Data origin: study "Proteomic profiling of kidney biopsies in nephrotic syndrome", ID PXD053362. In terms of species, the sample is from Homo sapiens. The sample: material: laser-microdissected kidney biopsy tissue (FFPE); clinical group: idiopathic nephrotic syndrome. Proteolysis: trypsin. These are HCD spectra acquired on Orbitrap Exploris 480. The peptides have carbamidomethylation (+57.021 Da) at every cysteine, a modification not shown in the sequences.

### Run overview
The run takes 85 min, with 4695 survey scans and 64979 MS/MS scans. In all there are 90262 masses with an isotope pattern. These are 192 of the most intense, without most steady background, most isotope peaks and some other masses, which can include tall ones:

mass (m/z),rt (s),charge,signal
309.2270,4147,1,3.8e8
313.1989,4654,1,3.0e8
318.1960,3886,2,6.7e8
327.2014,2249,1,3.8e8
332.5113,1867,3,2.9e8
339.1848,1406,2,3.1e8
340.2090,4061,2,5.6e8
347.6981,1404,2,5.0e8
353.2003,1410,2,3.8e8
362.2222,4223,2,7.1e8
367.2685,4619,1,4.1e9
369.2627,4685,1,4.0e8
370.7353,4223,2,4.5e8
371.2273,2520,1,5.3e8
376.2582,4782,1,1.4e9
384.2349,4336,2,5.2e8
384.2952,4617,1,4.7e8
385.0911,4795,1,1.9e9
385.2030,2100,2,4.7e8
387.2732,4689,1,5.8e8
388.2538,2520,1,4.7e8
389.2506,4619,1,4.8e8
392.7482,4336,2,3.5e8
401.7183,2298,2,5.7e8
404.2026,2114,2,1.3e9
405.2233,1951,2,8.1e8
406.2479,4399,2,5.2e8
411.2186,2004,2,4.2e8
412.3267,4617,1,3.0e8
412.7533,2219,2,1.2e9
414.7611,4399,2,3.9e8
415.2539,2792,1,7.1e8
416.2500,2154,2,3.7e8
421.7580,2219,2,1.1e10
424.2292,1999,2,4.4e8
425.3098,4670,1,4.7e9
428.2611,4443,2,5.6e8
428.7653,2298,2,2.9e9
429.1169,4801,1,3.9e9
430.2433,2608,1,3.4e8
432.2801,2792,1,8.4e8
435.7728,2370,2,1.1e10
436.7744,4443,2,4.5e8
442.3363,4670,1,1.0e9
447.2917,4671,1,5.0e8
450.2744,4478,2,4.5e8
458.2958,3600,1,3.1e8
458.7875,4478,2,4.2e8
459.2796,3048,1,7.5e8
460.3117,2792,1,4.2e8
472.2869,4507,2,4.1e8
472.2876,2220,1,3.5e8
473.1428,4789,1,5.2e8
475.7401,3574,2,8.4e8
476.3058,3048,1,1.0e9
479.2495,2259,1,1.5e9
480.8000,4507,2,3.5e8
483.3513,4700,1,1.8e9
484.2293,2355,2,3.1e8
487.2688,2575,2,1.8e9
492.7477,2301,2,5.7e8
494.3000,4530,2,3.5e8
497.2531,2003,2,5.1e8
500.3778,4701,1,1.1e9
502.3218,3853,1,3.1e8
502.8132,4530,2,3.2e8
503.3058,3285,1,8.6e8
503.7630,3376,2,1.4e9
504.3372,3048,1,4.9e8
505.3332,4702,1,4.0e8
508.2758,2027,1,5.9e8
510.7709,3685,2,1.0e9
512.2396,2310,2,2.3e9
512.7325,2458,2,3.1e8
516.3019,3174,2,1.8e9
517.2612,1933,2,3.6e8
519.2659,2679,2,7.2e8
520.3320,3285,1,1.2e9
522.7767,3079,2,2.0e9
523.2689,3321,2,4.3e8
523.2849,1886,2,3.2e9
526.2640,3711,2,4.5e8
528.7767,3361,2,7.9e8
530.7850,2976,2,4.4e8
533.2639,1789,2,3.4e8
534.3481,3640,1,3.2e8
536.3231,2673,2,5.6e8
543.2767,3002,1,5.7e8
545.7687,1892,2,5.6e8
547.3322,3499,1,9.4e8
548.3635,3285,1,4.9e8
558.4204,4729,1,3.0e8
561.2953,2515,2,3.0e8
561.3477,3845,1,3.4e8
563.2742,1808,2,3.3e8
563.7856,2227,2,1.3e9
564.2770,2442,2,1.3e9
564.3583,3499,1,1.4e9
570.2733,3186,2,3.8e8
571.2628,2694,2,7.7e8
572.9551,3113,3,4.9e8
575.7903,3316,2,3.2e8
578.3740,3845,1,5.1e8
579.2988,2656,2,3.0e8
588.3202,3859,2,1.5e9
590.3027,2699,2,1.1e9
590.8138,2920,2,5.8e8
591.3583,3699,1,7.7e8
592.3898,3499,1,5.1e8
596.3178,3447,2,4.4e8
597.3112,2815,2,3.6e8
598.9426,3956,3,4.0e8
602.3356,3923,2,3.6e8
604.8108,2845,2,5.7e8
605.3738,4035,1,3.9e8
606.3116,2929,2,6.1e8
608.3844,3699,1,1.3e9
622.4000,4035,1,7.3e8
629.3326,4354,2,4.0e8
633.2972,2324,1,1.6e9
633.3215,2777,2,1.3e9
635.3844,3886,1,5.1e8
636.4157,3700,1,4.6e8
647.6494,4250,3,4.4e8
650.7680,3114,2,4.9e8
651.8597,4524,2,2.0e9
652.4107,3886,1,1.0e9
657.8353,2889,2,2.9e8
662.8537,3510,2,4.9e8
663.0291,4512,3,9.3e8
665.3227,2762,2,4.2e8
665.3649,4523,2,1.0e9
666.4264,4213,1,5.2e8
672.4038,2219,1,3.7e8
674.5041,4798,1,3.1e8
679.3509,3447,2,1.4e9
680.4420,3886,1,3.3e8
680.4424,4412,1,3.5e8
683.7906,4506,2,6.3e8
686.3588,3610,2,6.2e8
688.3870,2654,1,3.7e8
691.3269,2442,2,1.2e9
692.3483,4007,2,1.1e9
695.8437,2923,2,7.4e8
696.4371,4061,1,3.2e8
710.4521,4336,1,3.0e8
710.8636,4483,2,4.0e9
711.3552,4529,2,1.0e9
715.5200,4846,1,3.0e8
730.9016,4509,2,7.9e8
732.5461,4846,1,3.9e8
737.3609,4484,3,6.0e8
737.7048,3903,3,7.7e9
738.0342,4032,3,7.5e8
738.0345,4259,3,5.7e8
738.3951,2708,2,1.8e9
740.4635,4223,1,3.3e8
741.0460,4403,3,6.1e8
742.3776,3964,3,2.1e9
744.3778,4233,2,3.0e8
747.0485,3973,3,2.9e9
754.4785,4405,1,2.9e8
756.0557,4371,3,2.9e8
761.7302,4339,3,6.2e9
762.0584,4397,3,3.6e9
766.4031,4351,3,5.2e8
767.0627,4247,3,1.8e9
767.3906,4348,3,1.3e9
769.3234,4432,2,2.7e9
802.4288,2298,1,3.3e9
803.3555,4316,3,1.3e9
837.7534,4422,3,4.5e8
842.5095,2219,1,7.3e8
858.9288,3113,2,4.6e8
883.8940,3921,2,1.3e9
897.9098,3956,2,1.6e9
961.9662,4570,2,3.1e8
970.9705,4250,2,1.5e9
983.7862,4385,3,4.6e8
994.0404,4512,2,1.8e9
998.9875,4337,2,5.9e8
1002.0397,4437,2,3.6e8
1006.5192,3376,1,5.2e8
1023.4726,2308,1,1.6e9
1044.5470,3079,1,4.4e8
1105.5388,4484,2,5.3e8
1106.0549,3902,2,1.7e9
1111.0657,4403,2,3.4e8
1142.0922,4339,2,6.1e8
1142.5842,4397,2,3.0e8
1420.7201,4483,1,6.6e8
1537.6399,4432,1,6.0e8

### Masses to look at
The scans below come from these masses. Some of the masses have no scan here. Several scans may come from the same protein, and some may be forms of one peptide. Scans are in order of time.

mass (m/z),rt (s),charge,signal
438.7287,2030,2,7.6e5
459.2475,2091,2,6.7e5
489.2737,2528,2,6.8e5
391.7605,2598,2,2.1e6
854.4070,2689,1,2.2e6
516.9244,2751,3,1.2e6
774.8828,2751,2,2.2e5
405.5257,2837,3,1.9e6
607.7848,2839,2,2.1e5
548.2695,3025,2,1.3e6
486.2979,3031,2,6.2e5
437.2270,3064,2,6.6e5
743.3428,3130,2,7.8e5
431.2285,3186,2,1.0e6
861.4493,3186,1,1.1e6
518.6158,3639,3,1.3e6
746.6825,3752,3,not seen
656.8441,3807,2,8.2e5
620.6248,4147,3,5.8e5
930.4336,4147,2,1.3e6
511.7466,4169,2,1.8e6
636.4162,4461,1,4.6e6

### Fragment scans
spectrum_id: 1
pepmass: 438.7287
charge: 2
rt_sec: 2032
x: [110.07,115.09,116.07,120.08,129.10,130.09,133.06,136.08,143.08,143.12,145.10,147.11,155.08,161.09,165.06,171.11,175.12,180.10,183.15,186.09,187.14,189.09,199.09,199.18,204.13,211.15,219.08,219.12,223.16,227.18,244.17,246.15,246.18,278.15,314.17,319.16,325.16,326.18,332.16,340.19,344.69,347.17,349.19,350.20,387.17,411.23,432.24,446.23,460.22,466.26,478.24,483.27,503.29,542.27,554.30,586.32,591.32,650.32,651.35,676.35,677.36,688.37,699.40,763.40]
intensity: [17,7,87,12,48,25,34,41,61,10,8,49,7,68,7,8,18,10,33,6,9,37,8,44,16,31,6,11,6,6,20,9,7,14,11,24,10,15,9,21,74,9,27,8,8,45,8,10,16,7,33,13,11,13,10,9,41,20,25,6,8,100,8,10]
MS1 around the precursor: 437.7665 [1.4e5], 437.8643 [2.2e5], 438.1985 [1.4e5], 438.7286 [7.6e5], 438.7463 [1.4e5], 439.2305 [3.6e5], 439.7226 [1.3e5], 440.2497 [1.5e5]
Hits:
- STPLEAMK (very high)
Protein: Methanethiol oxidase (SELENBP1, Q13228)
Fragment assignments:
| m/z | ion |
|---|---|
| 147.11 | y1+ |
| 278.15 | y2+ |
| 349.19 | y3+ |
| 478.24 | y4+ |
| 591.32 | y5+ |
| 688.37 | y6+ |
| 344.69 | y6++ |
| 189.09 | b2+ |
| 129.10 | y1-H2O+ |
| 130.09 | y1-NH3+ |
| 332.16 | y3-NH3+ |
| 460.22 | y4-H2O+ |
| 161.09 | a2+ |
| 314.17 | int(LEA) |
| 340.19 | int(PLE) |
| 411.23 | int(PLEA) |
| 542.27 | int(PLEAM) |

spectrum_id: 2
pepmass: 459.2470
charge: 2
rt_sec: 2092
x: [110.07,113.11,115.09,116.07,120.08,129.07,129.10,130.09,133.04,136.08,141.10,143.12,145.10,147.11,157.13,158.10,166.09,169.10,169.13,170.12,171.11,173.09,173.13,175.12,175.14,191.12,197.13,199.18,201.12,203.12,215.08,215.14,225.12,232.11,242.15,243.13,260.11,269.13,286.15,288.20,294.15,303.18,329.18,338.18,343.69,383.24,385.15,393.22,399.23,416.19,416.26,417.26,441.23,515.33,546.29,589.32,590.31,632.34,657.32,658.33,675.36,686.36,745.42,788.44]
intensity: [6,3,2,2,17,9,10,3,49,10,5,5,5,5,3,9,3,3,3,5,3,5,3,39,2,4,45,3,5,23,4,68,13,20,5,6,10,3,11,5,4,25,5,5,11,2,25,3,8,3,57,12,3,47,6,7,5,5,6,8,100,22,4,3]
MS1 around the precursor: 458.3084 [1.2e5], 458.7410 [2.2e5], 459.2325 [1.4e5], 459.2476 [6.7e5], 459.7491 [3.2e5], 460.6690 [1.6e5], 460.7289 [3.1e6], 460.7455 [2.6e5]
Hits:
- EICVIQR (very high)
Protein: Homogentisate 1,2-dioxygenase (HGD, Q93099)
Fragment assignments:
| m/z | ion |
|---|---|
| 175.12 | y1+ |
| 303.18 | y2+ |
| 416.26 | y3+ |
| 515.33 | y4+ |
| 675.36 | y5+ |
| 338.18 | y5++ |
| 788.44 | y6+ |
| 243.13 | b2+ |
| 286.15 | y2-NH3+ |
| 399.23 | y3-NH3+ |
| 658.33 | y5-NH3+ |
| 225.12 | b2-H2O+ |
| 385.15 | b3-H2O+ |
| 215.14 | a2+ |
| 232.11 | int(CV-CO) |
| 242.15 | int(IQ) |
| 260.11 | int(CV) |
| 133.04 | imm. C(cam) |

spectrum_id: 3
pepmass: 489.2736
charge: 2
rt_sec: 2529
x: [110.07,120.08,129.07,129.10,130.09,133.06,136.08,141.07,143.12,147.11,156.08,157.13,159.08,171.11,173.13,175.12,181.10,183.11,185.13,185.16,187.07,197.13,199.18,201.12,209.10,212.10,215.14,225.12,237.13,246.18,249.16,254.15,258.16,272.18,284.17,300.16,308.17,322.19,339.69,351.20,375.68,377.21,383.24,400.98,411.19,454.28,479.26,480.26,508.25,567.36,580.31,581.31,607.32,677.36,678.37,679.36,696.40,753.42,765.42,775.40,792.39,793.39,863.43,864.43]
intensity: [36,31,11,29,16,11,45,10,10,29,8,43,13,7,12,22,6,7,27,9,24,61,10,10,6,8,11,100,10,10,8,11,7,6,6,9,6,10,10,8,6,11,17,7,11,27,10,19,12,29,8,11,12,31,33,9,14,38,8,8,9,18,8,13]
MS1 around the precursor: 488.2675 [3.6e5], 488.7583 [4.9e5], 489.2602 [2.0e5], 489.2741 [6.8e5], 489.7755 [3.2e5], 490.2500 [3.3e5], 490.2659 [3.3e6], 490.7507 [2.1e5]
Hits:
- LQ(-nh3)GEIAHVK (moderate)
Protein: Keratin, type II cytoskeletal 2 epidermal (KRT2, P35908) (or a close relative), a common contaminant, if the peptide is right
Fragment assignments:
| m/z | ion |
|---|---|
| 147.11 | y1+ |
| 246.18 | y2+ |
| 383.24 | y3+ |
| 454.28 | y4+ |
| 567.36 | y5+ |
| 696.40 | y6+ |
| 753.42 | y7+ |
| 377.21 | y7++ |
| 225.12 | b2+ |
| 411.19 | b4+ |
| 129.10 | y1-H2O+ |
| 130.09 | y1-NH3+ |
| 197.13 | a2+ |
| 254.15 | a3+ |
| 157.13 | int(IA-CO) |
| 159.08 | int(GE-CO) |
| 185.13 | int(IA) |
| 187.07 | int(GE) |
| 209.10 | int(AH) |
| 237.13 | int(HV) |
| 300.16 | int(GEI) |
| 322.19 | int(IAH) |
| 110.07 | imm. H |

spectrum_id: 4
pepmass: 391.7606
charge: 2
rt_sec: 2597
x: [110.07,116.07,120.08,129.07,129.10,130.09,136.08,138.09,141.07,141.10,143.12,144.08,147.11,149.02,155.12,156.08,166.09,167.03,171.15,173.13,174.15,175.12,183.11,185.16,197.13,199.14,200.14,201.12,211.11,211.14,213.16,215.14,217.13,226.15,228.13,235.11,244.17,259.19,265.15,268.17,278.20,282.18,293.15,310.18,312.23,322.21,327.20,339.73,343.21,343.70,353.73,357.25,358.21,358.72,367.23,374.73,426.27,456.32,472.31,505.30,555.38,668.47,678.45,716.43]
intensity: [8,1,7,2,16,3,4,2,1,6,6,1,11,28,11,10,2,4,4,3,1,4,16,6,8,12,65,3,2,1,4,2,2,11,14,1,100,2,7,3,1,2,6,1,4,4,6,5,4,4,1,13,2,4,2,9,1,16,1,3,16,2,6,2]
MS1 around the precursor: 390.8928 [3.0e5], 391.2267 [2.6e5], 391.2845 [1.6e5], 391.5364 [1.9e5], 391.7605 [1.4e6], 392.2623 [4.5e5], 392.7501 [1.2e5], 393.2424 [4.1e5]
Hits:
- NLVVIPK (very high)
Protein: Aldo-keto reductase family 1 member B1 (AKR1B1, P15121)
Fragment assignments:
| m/z | ion |
|---|---|
| 147.11 | y1+ |
| 244.17 | y2+ |
| 357.25 | y3+ |
| 456.32 | y4+ |
| 555.38 | y5+ |
| 278.20 | y5++ |
| 668.47 | y6+ |
| 228.13 | b2+ |
| 327.20 | b3+ |
| 426.27 | b4+ |
| 129.10 | y1-H2O+ |
| 130.09 | y1-NH3+ |
| 226.15 | y2-H2O+ |
| 211.11 | b2-NH3+ |
| 310.18 | b3-NH3+ |
| 200.14 | a2+ |
| 171.15 | int(VV-CO) |
| 185.16 | int(LV-CO) |
| 199.14 | int(VV) |
| 211.14 | int(IP) |
| 213.16 | int(LV) |
| 312.23 | int(LVV) |

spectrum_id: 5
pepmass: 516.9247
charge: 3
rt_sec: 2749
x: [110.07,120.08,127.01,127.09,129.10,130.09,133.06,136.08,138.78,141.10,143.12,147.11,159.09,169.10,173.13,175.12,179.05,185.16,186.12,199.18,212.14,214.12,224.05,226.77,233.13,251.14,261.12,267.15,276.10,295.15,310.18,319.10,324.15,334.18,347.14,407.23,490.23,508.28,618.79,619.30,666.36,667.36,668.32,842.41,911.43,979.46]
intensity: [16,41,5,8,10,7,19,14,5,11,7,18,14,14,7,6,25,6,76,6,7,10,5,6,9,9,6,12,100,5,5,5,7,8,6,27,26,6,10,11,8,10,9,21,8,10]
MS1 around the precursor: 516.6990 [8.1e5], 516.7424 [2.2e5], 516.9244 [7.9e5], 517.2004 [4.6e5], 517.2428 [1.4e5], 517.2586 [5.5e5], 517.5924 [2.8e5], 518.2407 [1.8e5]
Hits:
- NVVAWHGNYTPYK (very high)
Protein: Homogentisate 1,2-dioxygenase (HGD, Q93099)
Fragment assignments:
| m/z | ion |
|---|---|
| 147.11 | y1+ |
| 310.18 | y2+ |
| 407.23 | y3+ |
| 508.28 | y4+ |
| 842.41 | y7+ |
| 979.46 | y8+ |
| 490.23 | y8++ |
| 618.79 | y10++ |
| 668.32 | y11++ |
| 214.12 | b2+ |
| 129.10 | y1-H2O+ |
| 130.09 | y1-NH3+ |
| 186.12 | a2+ |
| 233.13 | int(PY-CO) |
| 261.12 | int(PY) |
| 324.15 | int(WH) |
| 110.07 | imm. H |
| 136.08 | imm. Y |
| 159.09 | imm. W |
| 619.30 | y10++ 13C |

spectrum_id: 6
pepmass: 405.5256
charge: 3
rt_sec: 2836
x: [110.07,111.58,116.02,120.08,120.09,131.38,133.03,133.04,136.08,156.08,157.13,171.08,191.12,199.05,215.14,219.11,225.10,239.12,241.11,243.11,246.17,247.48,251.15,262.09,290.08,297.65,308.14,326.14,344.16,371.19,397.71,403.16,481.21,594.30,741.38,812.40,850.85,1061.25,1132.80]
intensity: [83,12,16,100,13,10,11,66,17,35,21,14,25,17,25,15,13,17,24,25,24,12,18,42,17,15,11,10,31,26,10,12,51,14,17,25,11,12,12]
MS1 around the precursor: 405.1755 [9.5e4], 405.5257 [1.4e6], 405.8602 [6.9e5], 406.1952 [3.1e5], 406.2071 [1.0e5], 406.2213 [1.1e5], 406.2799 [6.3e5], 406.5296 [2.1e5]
Hits:
- CELAFLHTSH (very high)
Protein: Methanethiol oxidase (SELENBP1, Q13228)
Fragment assignments:
| m/z | ion |
|---|---|
| 156.08 | y1+ |
| 243.11 | y2+ |
| 344.16 | y3+ |
| 481.21 | y4+ |
| 241.11 | y4++ |
| 594.30 | y5+ |
| 297.65 | y5++ |
| 741.38 | y6+ |
| 371.19 | y6++ |
| 812.40 | y7+ |
| 290.08 | b2+ |
| 403.16 | b3+ |
| 225.10 | y2-H2O+ |
| 326.14 | y3-H2O+ |
| 397.71 | y7-H2O++ |
| 133.04 | a1+ |
| 262.09 | a2+ |
| 191.12 | int(AF-CO) |
| 219.11 | int(AF) |
| 239.12 | int(HT) |
| 251.15 | int(LH) |
| 110.07 | imm. H |
| 120.08 | imm. F |

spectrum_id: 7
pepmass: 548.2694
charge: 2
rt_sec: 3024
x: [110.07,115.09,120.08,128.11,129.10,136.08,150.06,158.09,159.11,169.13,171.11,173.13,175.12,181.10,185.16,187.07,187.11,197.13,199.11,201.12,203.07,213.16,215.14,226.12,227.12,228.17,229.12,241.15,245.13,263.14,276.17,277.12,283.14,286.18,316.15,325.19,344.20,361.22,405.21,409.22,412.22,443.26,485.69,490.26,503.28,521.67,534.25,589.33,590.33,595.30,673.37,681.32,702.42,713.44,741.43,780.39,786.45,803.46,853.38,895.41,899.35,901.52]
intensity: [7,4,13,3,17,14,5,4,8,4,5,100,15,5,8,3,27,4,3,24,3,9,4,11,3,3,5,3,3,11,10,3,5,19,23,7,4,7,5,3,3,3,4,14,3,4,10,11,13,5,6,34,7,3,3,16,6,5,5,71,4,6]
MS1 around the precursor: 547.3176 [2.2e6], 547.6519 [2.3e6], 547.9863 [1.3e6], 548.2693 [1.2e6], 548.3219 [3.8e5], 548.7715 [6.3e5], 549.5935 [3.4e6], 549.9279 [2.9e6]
Hits:
- SIDVFEETR (very high)
Protein: Homogentisate 1,2-dioxygenase (HGD, Q93099)
Fragment assignments:
| m/z | ion |
|---|---|
| 175.12 | y1+ |
| 276.17 | y2+ |
| 405.21 | y3+ |
| 534.25 | y4+ |
| 681.32 | y5+ |
| 780.39 | y6+ |
| 895.41 | y7+ |
| 201.12 | b2+ |
| 316.15 | b3+ |
| 158.09 | y1-NH3+ |
| 173.13 | a2+ |
| 229.12 | int(ID) |
| 120.08 | imm. F |

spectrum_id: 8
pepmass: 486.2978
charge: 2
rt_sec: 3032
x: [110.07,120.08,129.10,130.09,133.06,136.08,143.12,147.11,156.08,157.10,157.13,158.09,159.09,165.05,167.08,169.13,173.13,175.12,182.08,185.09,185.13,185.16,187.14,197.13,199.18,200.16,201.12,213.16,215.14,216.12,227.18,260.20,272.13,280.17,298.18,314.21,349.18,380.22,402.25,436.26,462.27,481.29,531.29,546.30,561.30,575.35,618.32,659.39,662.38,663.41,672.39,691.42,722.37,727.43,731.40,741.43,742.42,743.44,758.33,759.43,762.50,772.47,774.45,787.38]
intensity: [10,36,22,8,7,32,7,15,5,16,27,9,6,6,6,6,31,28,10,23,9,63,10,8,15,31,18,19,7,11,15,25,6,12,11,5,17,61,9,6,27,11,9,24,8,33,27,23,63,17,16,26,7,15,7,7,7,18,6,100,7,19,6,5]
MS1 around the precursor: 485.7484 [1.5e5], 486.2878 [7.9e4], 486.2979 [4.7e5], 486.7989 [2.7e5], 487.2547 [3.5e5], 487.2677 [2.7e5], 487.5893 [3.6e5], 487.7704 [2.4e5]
Hits:
- VLPSLISSR (very high)
Protein: Methanethiol oxidase (SELENBP1, Q13228)
Fragment assignments:
| m/z | ion |
|---|---|
| 175.12 | y1+ |
| 349.18 | y3+ |
| 462.27 | y4+ |
| 575.35 | y5+ |
| 662.38 | y6+ |
| 759.43 | y7+ |
| 380.22 | y7++ |
| 213.16 | b2+ |
| 158.09 | y1-NH3+ |
| 741.43 | y7-H2O+ |
| 742.42 | y7-NH3+ |
| 185.16 | a2+ |
| 280.17 | int(LPS-H2O) |
| 298.18 | int(LPS) |
| 314.21 | int(SLI) |

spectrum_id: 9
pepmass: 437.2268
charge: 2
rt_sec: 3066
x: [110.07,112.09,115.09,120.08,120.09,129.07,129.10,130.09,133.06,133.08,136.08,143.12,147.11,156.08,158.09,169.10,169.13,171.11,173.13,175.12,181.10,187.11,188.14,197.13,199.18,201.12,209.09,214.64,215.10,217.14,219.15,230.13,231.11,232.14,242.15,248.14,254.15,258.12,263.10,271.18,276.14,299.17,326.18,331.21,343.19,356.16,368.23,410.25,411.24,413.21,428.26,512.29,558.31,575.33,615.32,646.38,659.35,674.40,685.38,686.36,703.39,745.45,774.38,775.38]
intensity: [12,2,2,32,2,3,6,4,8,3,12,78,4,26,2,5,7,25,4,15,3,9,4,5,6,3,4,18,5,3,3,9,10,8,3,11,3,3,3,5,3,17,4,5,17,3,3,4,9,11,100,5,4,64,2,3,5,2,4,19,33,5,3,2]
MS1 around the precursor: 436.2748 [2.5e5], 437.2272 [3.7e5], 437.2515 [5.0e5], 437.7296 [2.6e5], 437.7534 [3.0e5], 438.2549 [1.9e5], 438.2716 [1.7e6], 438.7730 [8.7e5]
Hits:
- VDFVSGLH (high)
Protein: Homogentisate 1,2-dioxygenase (HGD, Q93099)
Fragment assignments:
| m/z | ion |
|---|---|
| 156.08 | y1+ |
| 326.18 | y3+ |
| 413.21 | y4+ |
| 512.29 | y5+ |
| 659.35 | y6+ |
| 774.38 | y7+ |
| 215.10 | b2+ |
| 187.11 | a2+ |
| 110.07 | imm. H |
| 120.08 | imm. F |

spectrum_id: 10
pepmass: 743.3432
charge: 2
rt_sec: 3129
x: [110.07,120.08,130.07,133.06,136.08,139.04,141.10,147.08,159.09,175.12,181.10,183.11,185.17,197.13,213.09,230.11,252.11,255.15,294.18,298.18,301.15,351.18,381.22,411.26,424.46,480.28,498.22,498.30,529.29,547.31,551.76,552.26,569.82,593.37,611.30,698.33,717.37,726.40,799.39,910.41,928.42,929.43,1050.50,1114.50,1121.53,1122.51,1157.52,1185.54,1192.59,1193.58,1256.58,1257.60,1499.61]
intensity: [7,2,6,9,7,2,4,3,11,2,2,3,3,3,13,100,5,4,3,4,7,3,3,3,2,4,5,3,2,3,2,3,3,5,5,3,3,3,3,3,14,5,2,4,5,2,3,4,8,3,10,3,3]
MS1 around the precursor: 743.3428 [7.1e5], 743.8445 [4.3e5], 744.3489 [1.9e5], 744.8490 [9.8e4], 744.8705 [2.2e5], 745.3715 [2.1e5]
Hits:
- HNVM(ox)ISTEWAAPN (very high)
Protein: Methanethiol oxidase (SELENBP1, Q13228)
Fragment assignments:
| m/z | ion |
|---|---|
| 133.06 | y1+ |
| 230.11 | y2+ |
| 301.15 | y3+ |
| 252.11 | b2+ |
| 351.18 | b3+ |
| 498.22 | b4+ |
| 611.30 | b5+ |
| 698.33 | b6+ |
| 799.39 | b7+ |
| 928.42 | b8+ |
| 1114.50 | b9+ |
| 1185.54 | b10+ |
| 1256.58 | b11+ |
| 213.09 | y2-NH3+ |
| 910.41 | b8-H2O+ |
| 1050.50 | b9-CH4SO+ |
| 110.07 | imm. H |
| 159.09 | imm. W |

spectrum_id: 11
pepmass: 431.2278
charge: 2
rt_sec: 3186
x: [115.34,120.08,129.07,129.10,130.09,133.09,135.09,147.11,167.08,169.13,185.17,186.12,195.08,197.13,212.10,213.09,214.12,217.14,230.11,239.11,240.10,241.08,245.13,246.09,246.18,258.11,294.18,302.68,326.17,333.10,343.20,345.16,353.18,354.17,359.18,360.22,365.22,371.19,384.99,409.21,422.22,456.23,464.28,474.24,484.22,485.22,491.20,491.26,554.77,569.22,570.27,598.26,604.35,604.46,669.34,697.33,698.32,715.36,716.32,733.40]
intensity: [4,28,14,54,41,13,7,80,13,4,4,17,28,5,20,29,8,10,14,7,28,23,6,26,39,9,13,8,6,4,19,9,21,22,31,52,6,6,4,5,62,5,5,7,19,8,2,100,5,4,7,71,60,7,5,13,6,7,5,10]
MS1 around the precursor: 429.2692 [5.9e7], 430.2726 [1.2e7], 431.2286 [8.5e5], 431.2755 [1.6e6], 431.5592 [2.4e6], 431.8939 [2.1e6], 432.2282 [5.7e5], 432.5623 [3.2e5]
Hits:
- QELMNVK (very high)
Protein: Keratin, type II cytoskeletal 2 epidermal (KRT2, P35908) (or a close relative), a common contaminant
Fragment assignments:
| m/z | ion |
|---|---|
| 147.11 | y1+ |
| 246.18 | y2+ |
| 360.22 | y3+ |
| 491.26 | y4+ |
| 604.35 | y5+ |
| 302.68 | y5++ |
| 733.40 | y6+ |
| 258.11 | b2+ |
| 371.19 | b3+ |
| 129.10 | y1-H2O+ |
| 130.09 | y1-NH3+ |
| 474.24 | y4-NH3+ |
| 240.10 | b2-H2O+ |
| 241.08 | b2-NH3+ |
| 353.18 | b3-H2O+ |
| 354.17 | b3-NH3+ |
| 484.22 | b4-H2O+ |
| 598.26 | b5-H2O+ |
| 697.33 | b6-H2O+ |
| 698.32 | b6-NH3+ |
| 230.11 | a2+ |
| 343.20 | a3+ |
| 422.22 | precursor-H2O++ |
| 186.12 | int(NV-CO) |
| 214.12 | int(NV) |
| 217.14 | int(LM-CO) |
| 245.13 | int(LM) |
| 246.09 | int(MN) |
| 345.16 | int(MNV) |
| 359.18 | int(LMN) |

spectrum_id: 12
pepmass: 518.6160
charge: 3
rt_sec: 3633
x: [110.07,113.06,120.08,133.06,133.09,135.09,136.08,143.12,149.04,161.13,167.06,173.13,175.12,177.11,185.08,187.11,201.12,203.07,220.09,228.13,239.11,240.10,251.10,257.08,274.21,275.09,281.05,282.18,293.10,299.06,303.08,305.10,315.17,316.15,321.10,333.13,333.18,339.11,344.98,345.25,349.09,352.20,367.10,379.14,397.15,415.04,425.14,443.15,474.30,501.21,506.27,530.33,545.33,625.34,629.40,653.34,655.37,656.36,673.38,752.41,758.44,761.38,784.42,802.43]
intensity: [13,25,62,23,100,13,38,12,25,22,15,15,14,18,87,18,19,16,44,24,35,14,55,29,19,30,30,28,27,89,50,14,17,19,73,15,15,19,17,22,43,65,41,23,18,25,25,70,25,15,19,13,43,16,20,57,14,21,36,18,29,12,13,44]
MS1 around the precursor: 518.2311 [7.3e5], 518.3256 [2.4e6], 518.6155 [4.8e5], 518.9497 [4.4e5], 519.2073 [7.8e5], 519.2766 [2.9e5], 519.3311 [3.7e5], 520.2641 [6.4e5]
Hits: unassigned

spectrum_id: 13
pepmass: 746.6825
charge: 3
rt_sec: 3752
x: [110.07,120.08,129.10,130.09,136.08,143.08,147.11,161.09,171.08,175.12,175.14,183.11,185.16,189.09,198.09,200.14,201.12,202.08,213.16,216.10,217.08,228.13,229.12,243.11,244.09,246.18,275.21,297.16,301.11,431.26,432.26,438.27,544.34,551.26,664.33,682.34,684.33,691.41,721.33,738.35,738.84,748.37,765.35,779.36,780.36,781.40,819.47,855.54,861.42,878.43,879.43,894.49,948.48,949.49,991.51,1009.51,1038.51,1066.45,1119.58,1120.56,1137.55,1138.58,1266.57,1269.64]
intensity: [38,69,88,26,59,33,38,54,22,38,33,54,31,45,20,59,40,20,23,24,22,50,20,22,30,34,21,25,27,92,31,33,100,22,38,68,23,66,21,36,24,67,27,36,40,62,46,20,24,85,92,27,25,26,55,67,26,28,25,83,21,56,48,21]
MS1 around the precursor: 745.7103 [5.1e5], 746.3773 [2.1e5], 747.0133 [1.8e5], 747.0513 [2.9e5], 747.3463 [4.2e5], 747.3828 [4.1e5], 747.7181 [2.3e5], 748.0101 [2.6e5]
Hits:
- TSQNSELNNMQD(-h2o)LVEDYKK (very low)
- TSQNSE(-h2o)LNNMQDLVEDYKK (very low)
- TSQNS(-h2o)ELNNMQDLVEDYKK (very low)
Protein: Keratin, type II cytoskeletal 2 epidermal (KRT2, P35908) (or a close relative), a common contaminant, if the peptide is right
Fragment assignments for the first candidate:
| m/z | ion |
|---|---|
| 147.11 | y1+ |
| 275.21 | y2+ |
| 438.27 | y3+ |
| 682.34 | y5+ |
| 781.40 | y6+ |
| 894.49 | y7+ |
| 991.51 | y8+ |
| 189.09 | b2+ |
| 129.10 | y1-H2O+ |
| 130.09 | y1-NH3+ |
| 664.33 | y5-H2O+ |
| 171.08 | b2-H2O+ |
| 161.09 | a2+ |
| 136.08 | imm. Y |

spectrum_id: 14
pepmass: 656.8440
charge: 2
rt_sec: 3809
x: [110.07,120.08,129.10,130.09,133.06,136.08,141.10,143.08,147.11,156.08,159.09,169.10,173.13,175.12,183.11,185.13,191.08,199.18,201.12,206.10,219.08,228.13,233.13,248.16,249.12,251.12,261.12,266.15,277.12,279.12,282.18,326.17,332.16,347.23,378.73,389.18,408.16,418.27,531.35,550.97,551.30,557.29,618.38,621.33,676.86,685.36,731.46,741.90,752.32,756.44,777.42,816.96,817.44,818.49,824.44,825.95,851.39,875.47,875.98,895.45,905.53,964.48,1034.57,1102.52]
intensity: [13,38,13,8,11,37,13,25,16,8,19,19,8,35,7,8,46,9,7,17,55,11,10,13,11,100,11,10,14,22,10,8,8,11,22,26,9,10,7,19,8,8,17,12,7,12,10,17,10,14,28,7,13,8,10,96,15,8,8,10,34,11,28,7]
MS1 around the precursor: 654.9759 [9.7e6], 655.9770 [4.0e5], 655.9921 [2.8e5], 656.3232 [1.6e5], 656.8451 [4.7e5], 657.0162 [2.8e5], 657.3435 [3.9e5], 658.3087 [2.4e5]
Hits:
- MFESSLSLAVTK (very high)
Protein: Homogentisate 1,2-dioxygenase (HGD, Q93099)
Fragment assignments:
| m/z | ion |
|---|---|
| 147.11 | y1+ |
| 248.16 | y2+ |
| 347.23 | y3+ |
| 418.27 | y4+ |
| 531.35 | y5+ |
| 618.38 | y6+ |
| 731.46 | y7+ |
| 818.49 | y8+ |
| 905.53 | y9+ |
| 1034.57 | y10+ |
| 279.12 | b2+ |
| 408.16 | b3+ |
| 129.10 | y1-H2O+ |
| 130.09 | y1-NH3+ |
| 251.12 | a2+ |
| 120.08 | imm. F |

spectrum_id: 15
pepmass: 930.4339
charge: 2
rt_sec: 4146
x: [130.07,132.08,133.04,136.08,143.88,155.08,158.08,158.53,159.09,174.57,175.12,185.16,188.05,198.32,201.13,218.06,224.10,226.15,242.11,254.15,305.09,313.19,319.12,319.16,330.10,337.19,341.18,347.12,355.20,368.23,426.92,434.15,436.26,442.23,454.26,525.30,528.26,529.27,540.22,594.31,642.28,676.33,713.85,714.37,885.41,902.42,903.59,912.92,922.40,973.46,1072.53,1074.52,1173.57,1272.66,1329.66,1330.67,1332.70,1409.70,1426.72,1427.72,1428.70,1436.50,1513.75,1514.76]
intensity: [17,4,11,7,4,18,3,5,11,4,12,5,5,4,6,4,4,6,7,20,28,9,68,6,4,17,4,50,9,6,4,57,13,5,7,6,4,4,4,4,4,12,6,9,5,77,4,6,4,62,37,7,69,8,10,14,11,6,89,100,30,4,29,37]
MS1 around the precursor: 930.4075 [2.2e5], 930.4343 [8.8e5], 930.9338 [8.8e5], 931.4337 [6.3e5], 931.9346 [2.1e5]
Hits:
- CWSPGVTVAPEMCPIR (very high)
Protein: Fibrillin-1 (FBN1, P35555)
Fragment assignments:
| m/z | ion |
|---|---|
| 175.12 | y1+ |
| 676.33 | y5+ |
| 902.42 | y7+ |
| 973.46 | y8+ |
| 1072.53 | y9+ |
| 1173.57 | y10+ |
| 1272.66 | y11+ |
| 1329.66 | y12+ |
| 1426.72 | y13+ |
| 713.85 | y13++ |
| 1513.75 | y14+ |
| 347.12 | b2+ |
| 434.15 | b3+ |
| 368.23 | y3-NH3+ |
| 528.26 | y4-NH3+ |
| 885.41 | y7-NH3+ |
| 1409.70 | y13-NH3+ |
| 133.04 | a1+ |
| 319.12 | a2+ |
| 155.08 | int(PG) |
| 201.13 | int(VT) |
| 224.10 | int(SPG-H2O) |
| 242.11 | int(SPG) |
| 254.15 | int(PGV) |
| 341.18 | int(SPGV) |
| 355.20 | int(PGVT) |
| 454.26 | int(PGVTV) |
| 525.30 | int(PGVTVA) |
| 159.09 | imm. W |
| 1330.67 | y12+ 13C |
| 1427.72 | y13+ 13C |
| 1514.76 | y14+ 13C |

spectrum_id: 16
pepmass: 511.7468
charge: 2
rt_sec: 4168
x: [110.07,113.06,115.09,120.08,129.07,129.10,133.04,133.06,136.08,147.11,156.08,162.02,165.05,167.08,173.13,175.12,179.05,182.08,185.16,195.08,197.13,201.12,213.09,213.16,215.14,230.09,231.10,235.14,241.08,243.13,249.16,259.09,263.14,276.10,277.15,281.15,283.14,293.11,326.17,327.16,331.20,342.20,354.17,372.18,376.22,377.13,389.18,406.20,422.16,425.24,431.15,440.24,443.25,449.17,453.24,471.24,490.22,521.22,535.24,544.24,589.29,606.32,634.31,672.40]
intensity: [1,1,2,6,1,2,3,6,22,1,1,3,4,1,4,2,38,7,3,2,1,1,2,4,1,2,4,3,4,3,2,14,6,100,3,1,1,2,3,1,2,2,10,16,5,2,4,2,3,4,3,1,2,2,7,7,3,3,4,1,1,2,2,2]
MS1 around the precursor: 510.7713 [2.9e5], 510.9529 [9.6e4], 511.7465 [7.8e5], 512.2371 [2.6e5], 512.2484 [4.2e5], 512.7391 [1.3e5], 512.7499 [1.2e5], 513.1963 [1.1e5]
Hits:
- EEIVYLPC (very high)
Protein: Methanethiol oxidase (SELENBP1, Q13228)
Fragment assignments:
| m/z | ion |
|---|---|
| 179.05 | y1+ |
| 276.10 | y2+ |
| 389.18 | y3+ |
| 259.09 | b2+ |
| 372.18 | b3+ |
| 471.24 | b4+ |
| 634.31 | b5+ |
| 241.08 | b2-H2O+ |
| 354.17 | b3-H2O+ |
| 453.24 | b4-H2O+ |
| 231.10 | a2+ |
| 443.25 | a4+ |
| 185.16 | int(IV-CO) |
| 213.16 | int(IV) |
| 215.14 | int(EI-CO) |
| 235.14 | int(VY-CO) |
| 243.13 | int(EI) |
| 249.16 | int(YL-CO) |
| 263.14 | int(VY) |
| 277.15 | int(YL) |
| 342.20 | int(EIV) |
| 376.22 | int(IVY) |
| 133.04 | imm. C(cam) |
| 136.08 | imm. Y |

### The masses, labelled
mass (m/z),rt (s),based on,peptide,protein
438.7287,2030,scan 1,STPLEAMK,SELENBP1
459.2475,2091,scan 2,EICVIQR,HGD
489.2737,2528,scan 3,LQ(-nh3)GEIAHVK (uncertain),"KRT2 (or a close relative), a contaminant, if the peptide is right"
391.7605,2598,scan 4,NLVVIPK,AKR1B1
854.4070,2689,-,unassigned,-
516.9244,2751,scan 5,NVVAWHGNYTPYK,HGD
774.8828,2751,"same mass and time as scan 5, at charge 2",NVVAWHGNYTPYK,HGD
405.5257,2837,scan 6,CELAFLHTSH,SELENBP1
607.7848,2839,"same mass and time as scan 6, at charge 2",CELAFLHTSH,SELENBP1
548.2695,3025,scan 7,SIDVFEETR,HGD
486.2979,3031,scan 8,VLPSLISSR,SELENBP1
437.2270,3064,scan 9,VDFVSGLH,HGD
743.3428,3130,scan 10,HNVM(ox)ISTEWAAPN,SELENBP1
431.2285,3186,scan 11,QELMNVK,"KRT2 (or a close relative), a contaminant"
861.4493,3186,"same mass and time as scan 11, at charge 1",QELMNVK,"KRT2 (or a close relative), a contaminant"
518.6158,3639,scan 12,unassigned,-
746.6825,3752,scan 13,TSQNSELNNMQD(-h2o)LVEDYKK (only a guess),"KRT2 (or a close relative), a contaminant, if the peptide is right"
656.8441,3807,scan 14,MFESSLSLAVTK,HGD
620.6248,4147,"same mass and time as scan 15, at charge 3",CWSPGVTVAPEMCPIR,FBN1
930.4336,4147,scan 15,CWSPGVTVAPEMCPIR,FBN1
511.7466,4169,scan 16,EEIVYLPC,SELENBP1
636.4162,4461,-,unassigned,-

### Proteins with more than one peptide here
- Scans 1, 6, 8, 10 and 16: 5 peptides of Methanethiol oxidase (SELENBP1, Q13228). These scans cover residues 13-20, 24-31, 95-103, 131-140 and 196-208 of its 472 residues.
- Scans 2, 5, 7, 9 and 14: 5 peptides of Homogentisate 1,2-dioxygenase (HGD, Q93099). These scans cover residues 110-117, 178-184, 189-197, 264-276 and 399-410 of its 445 residues.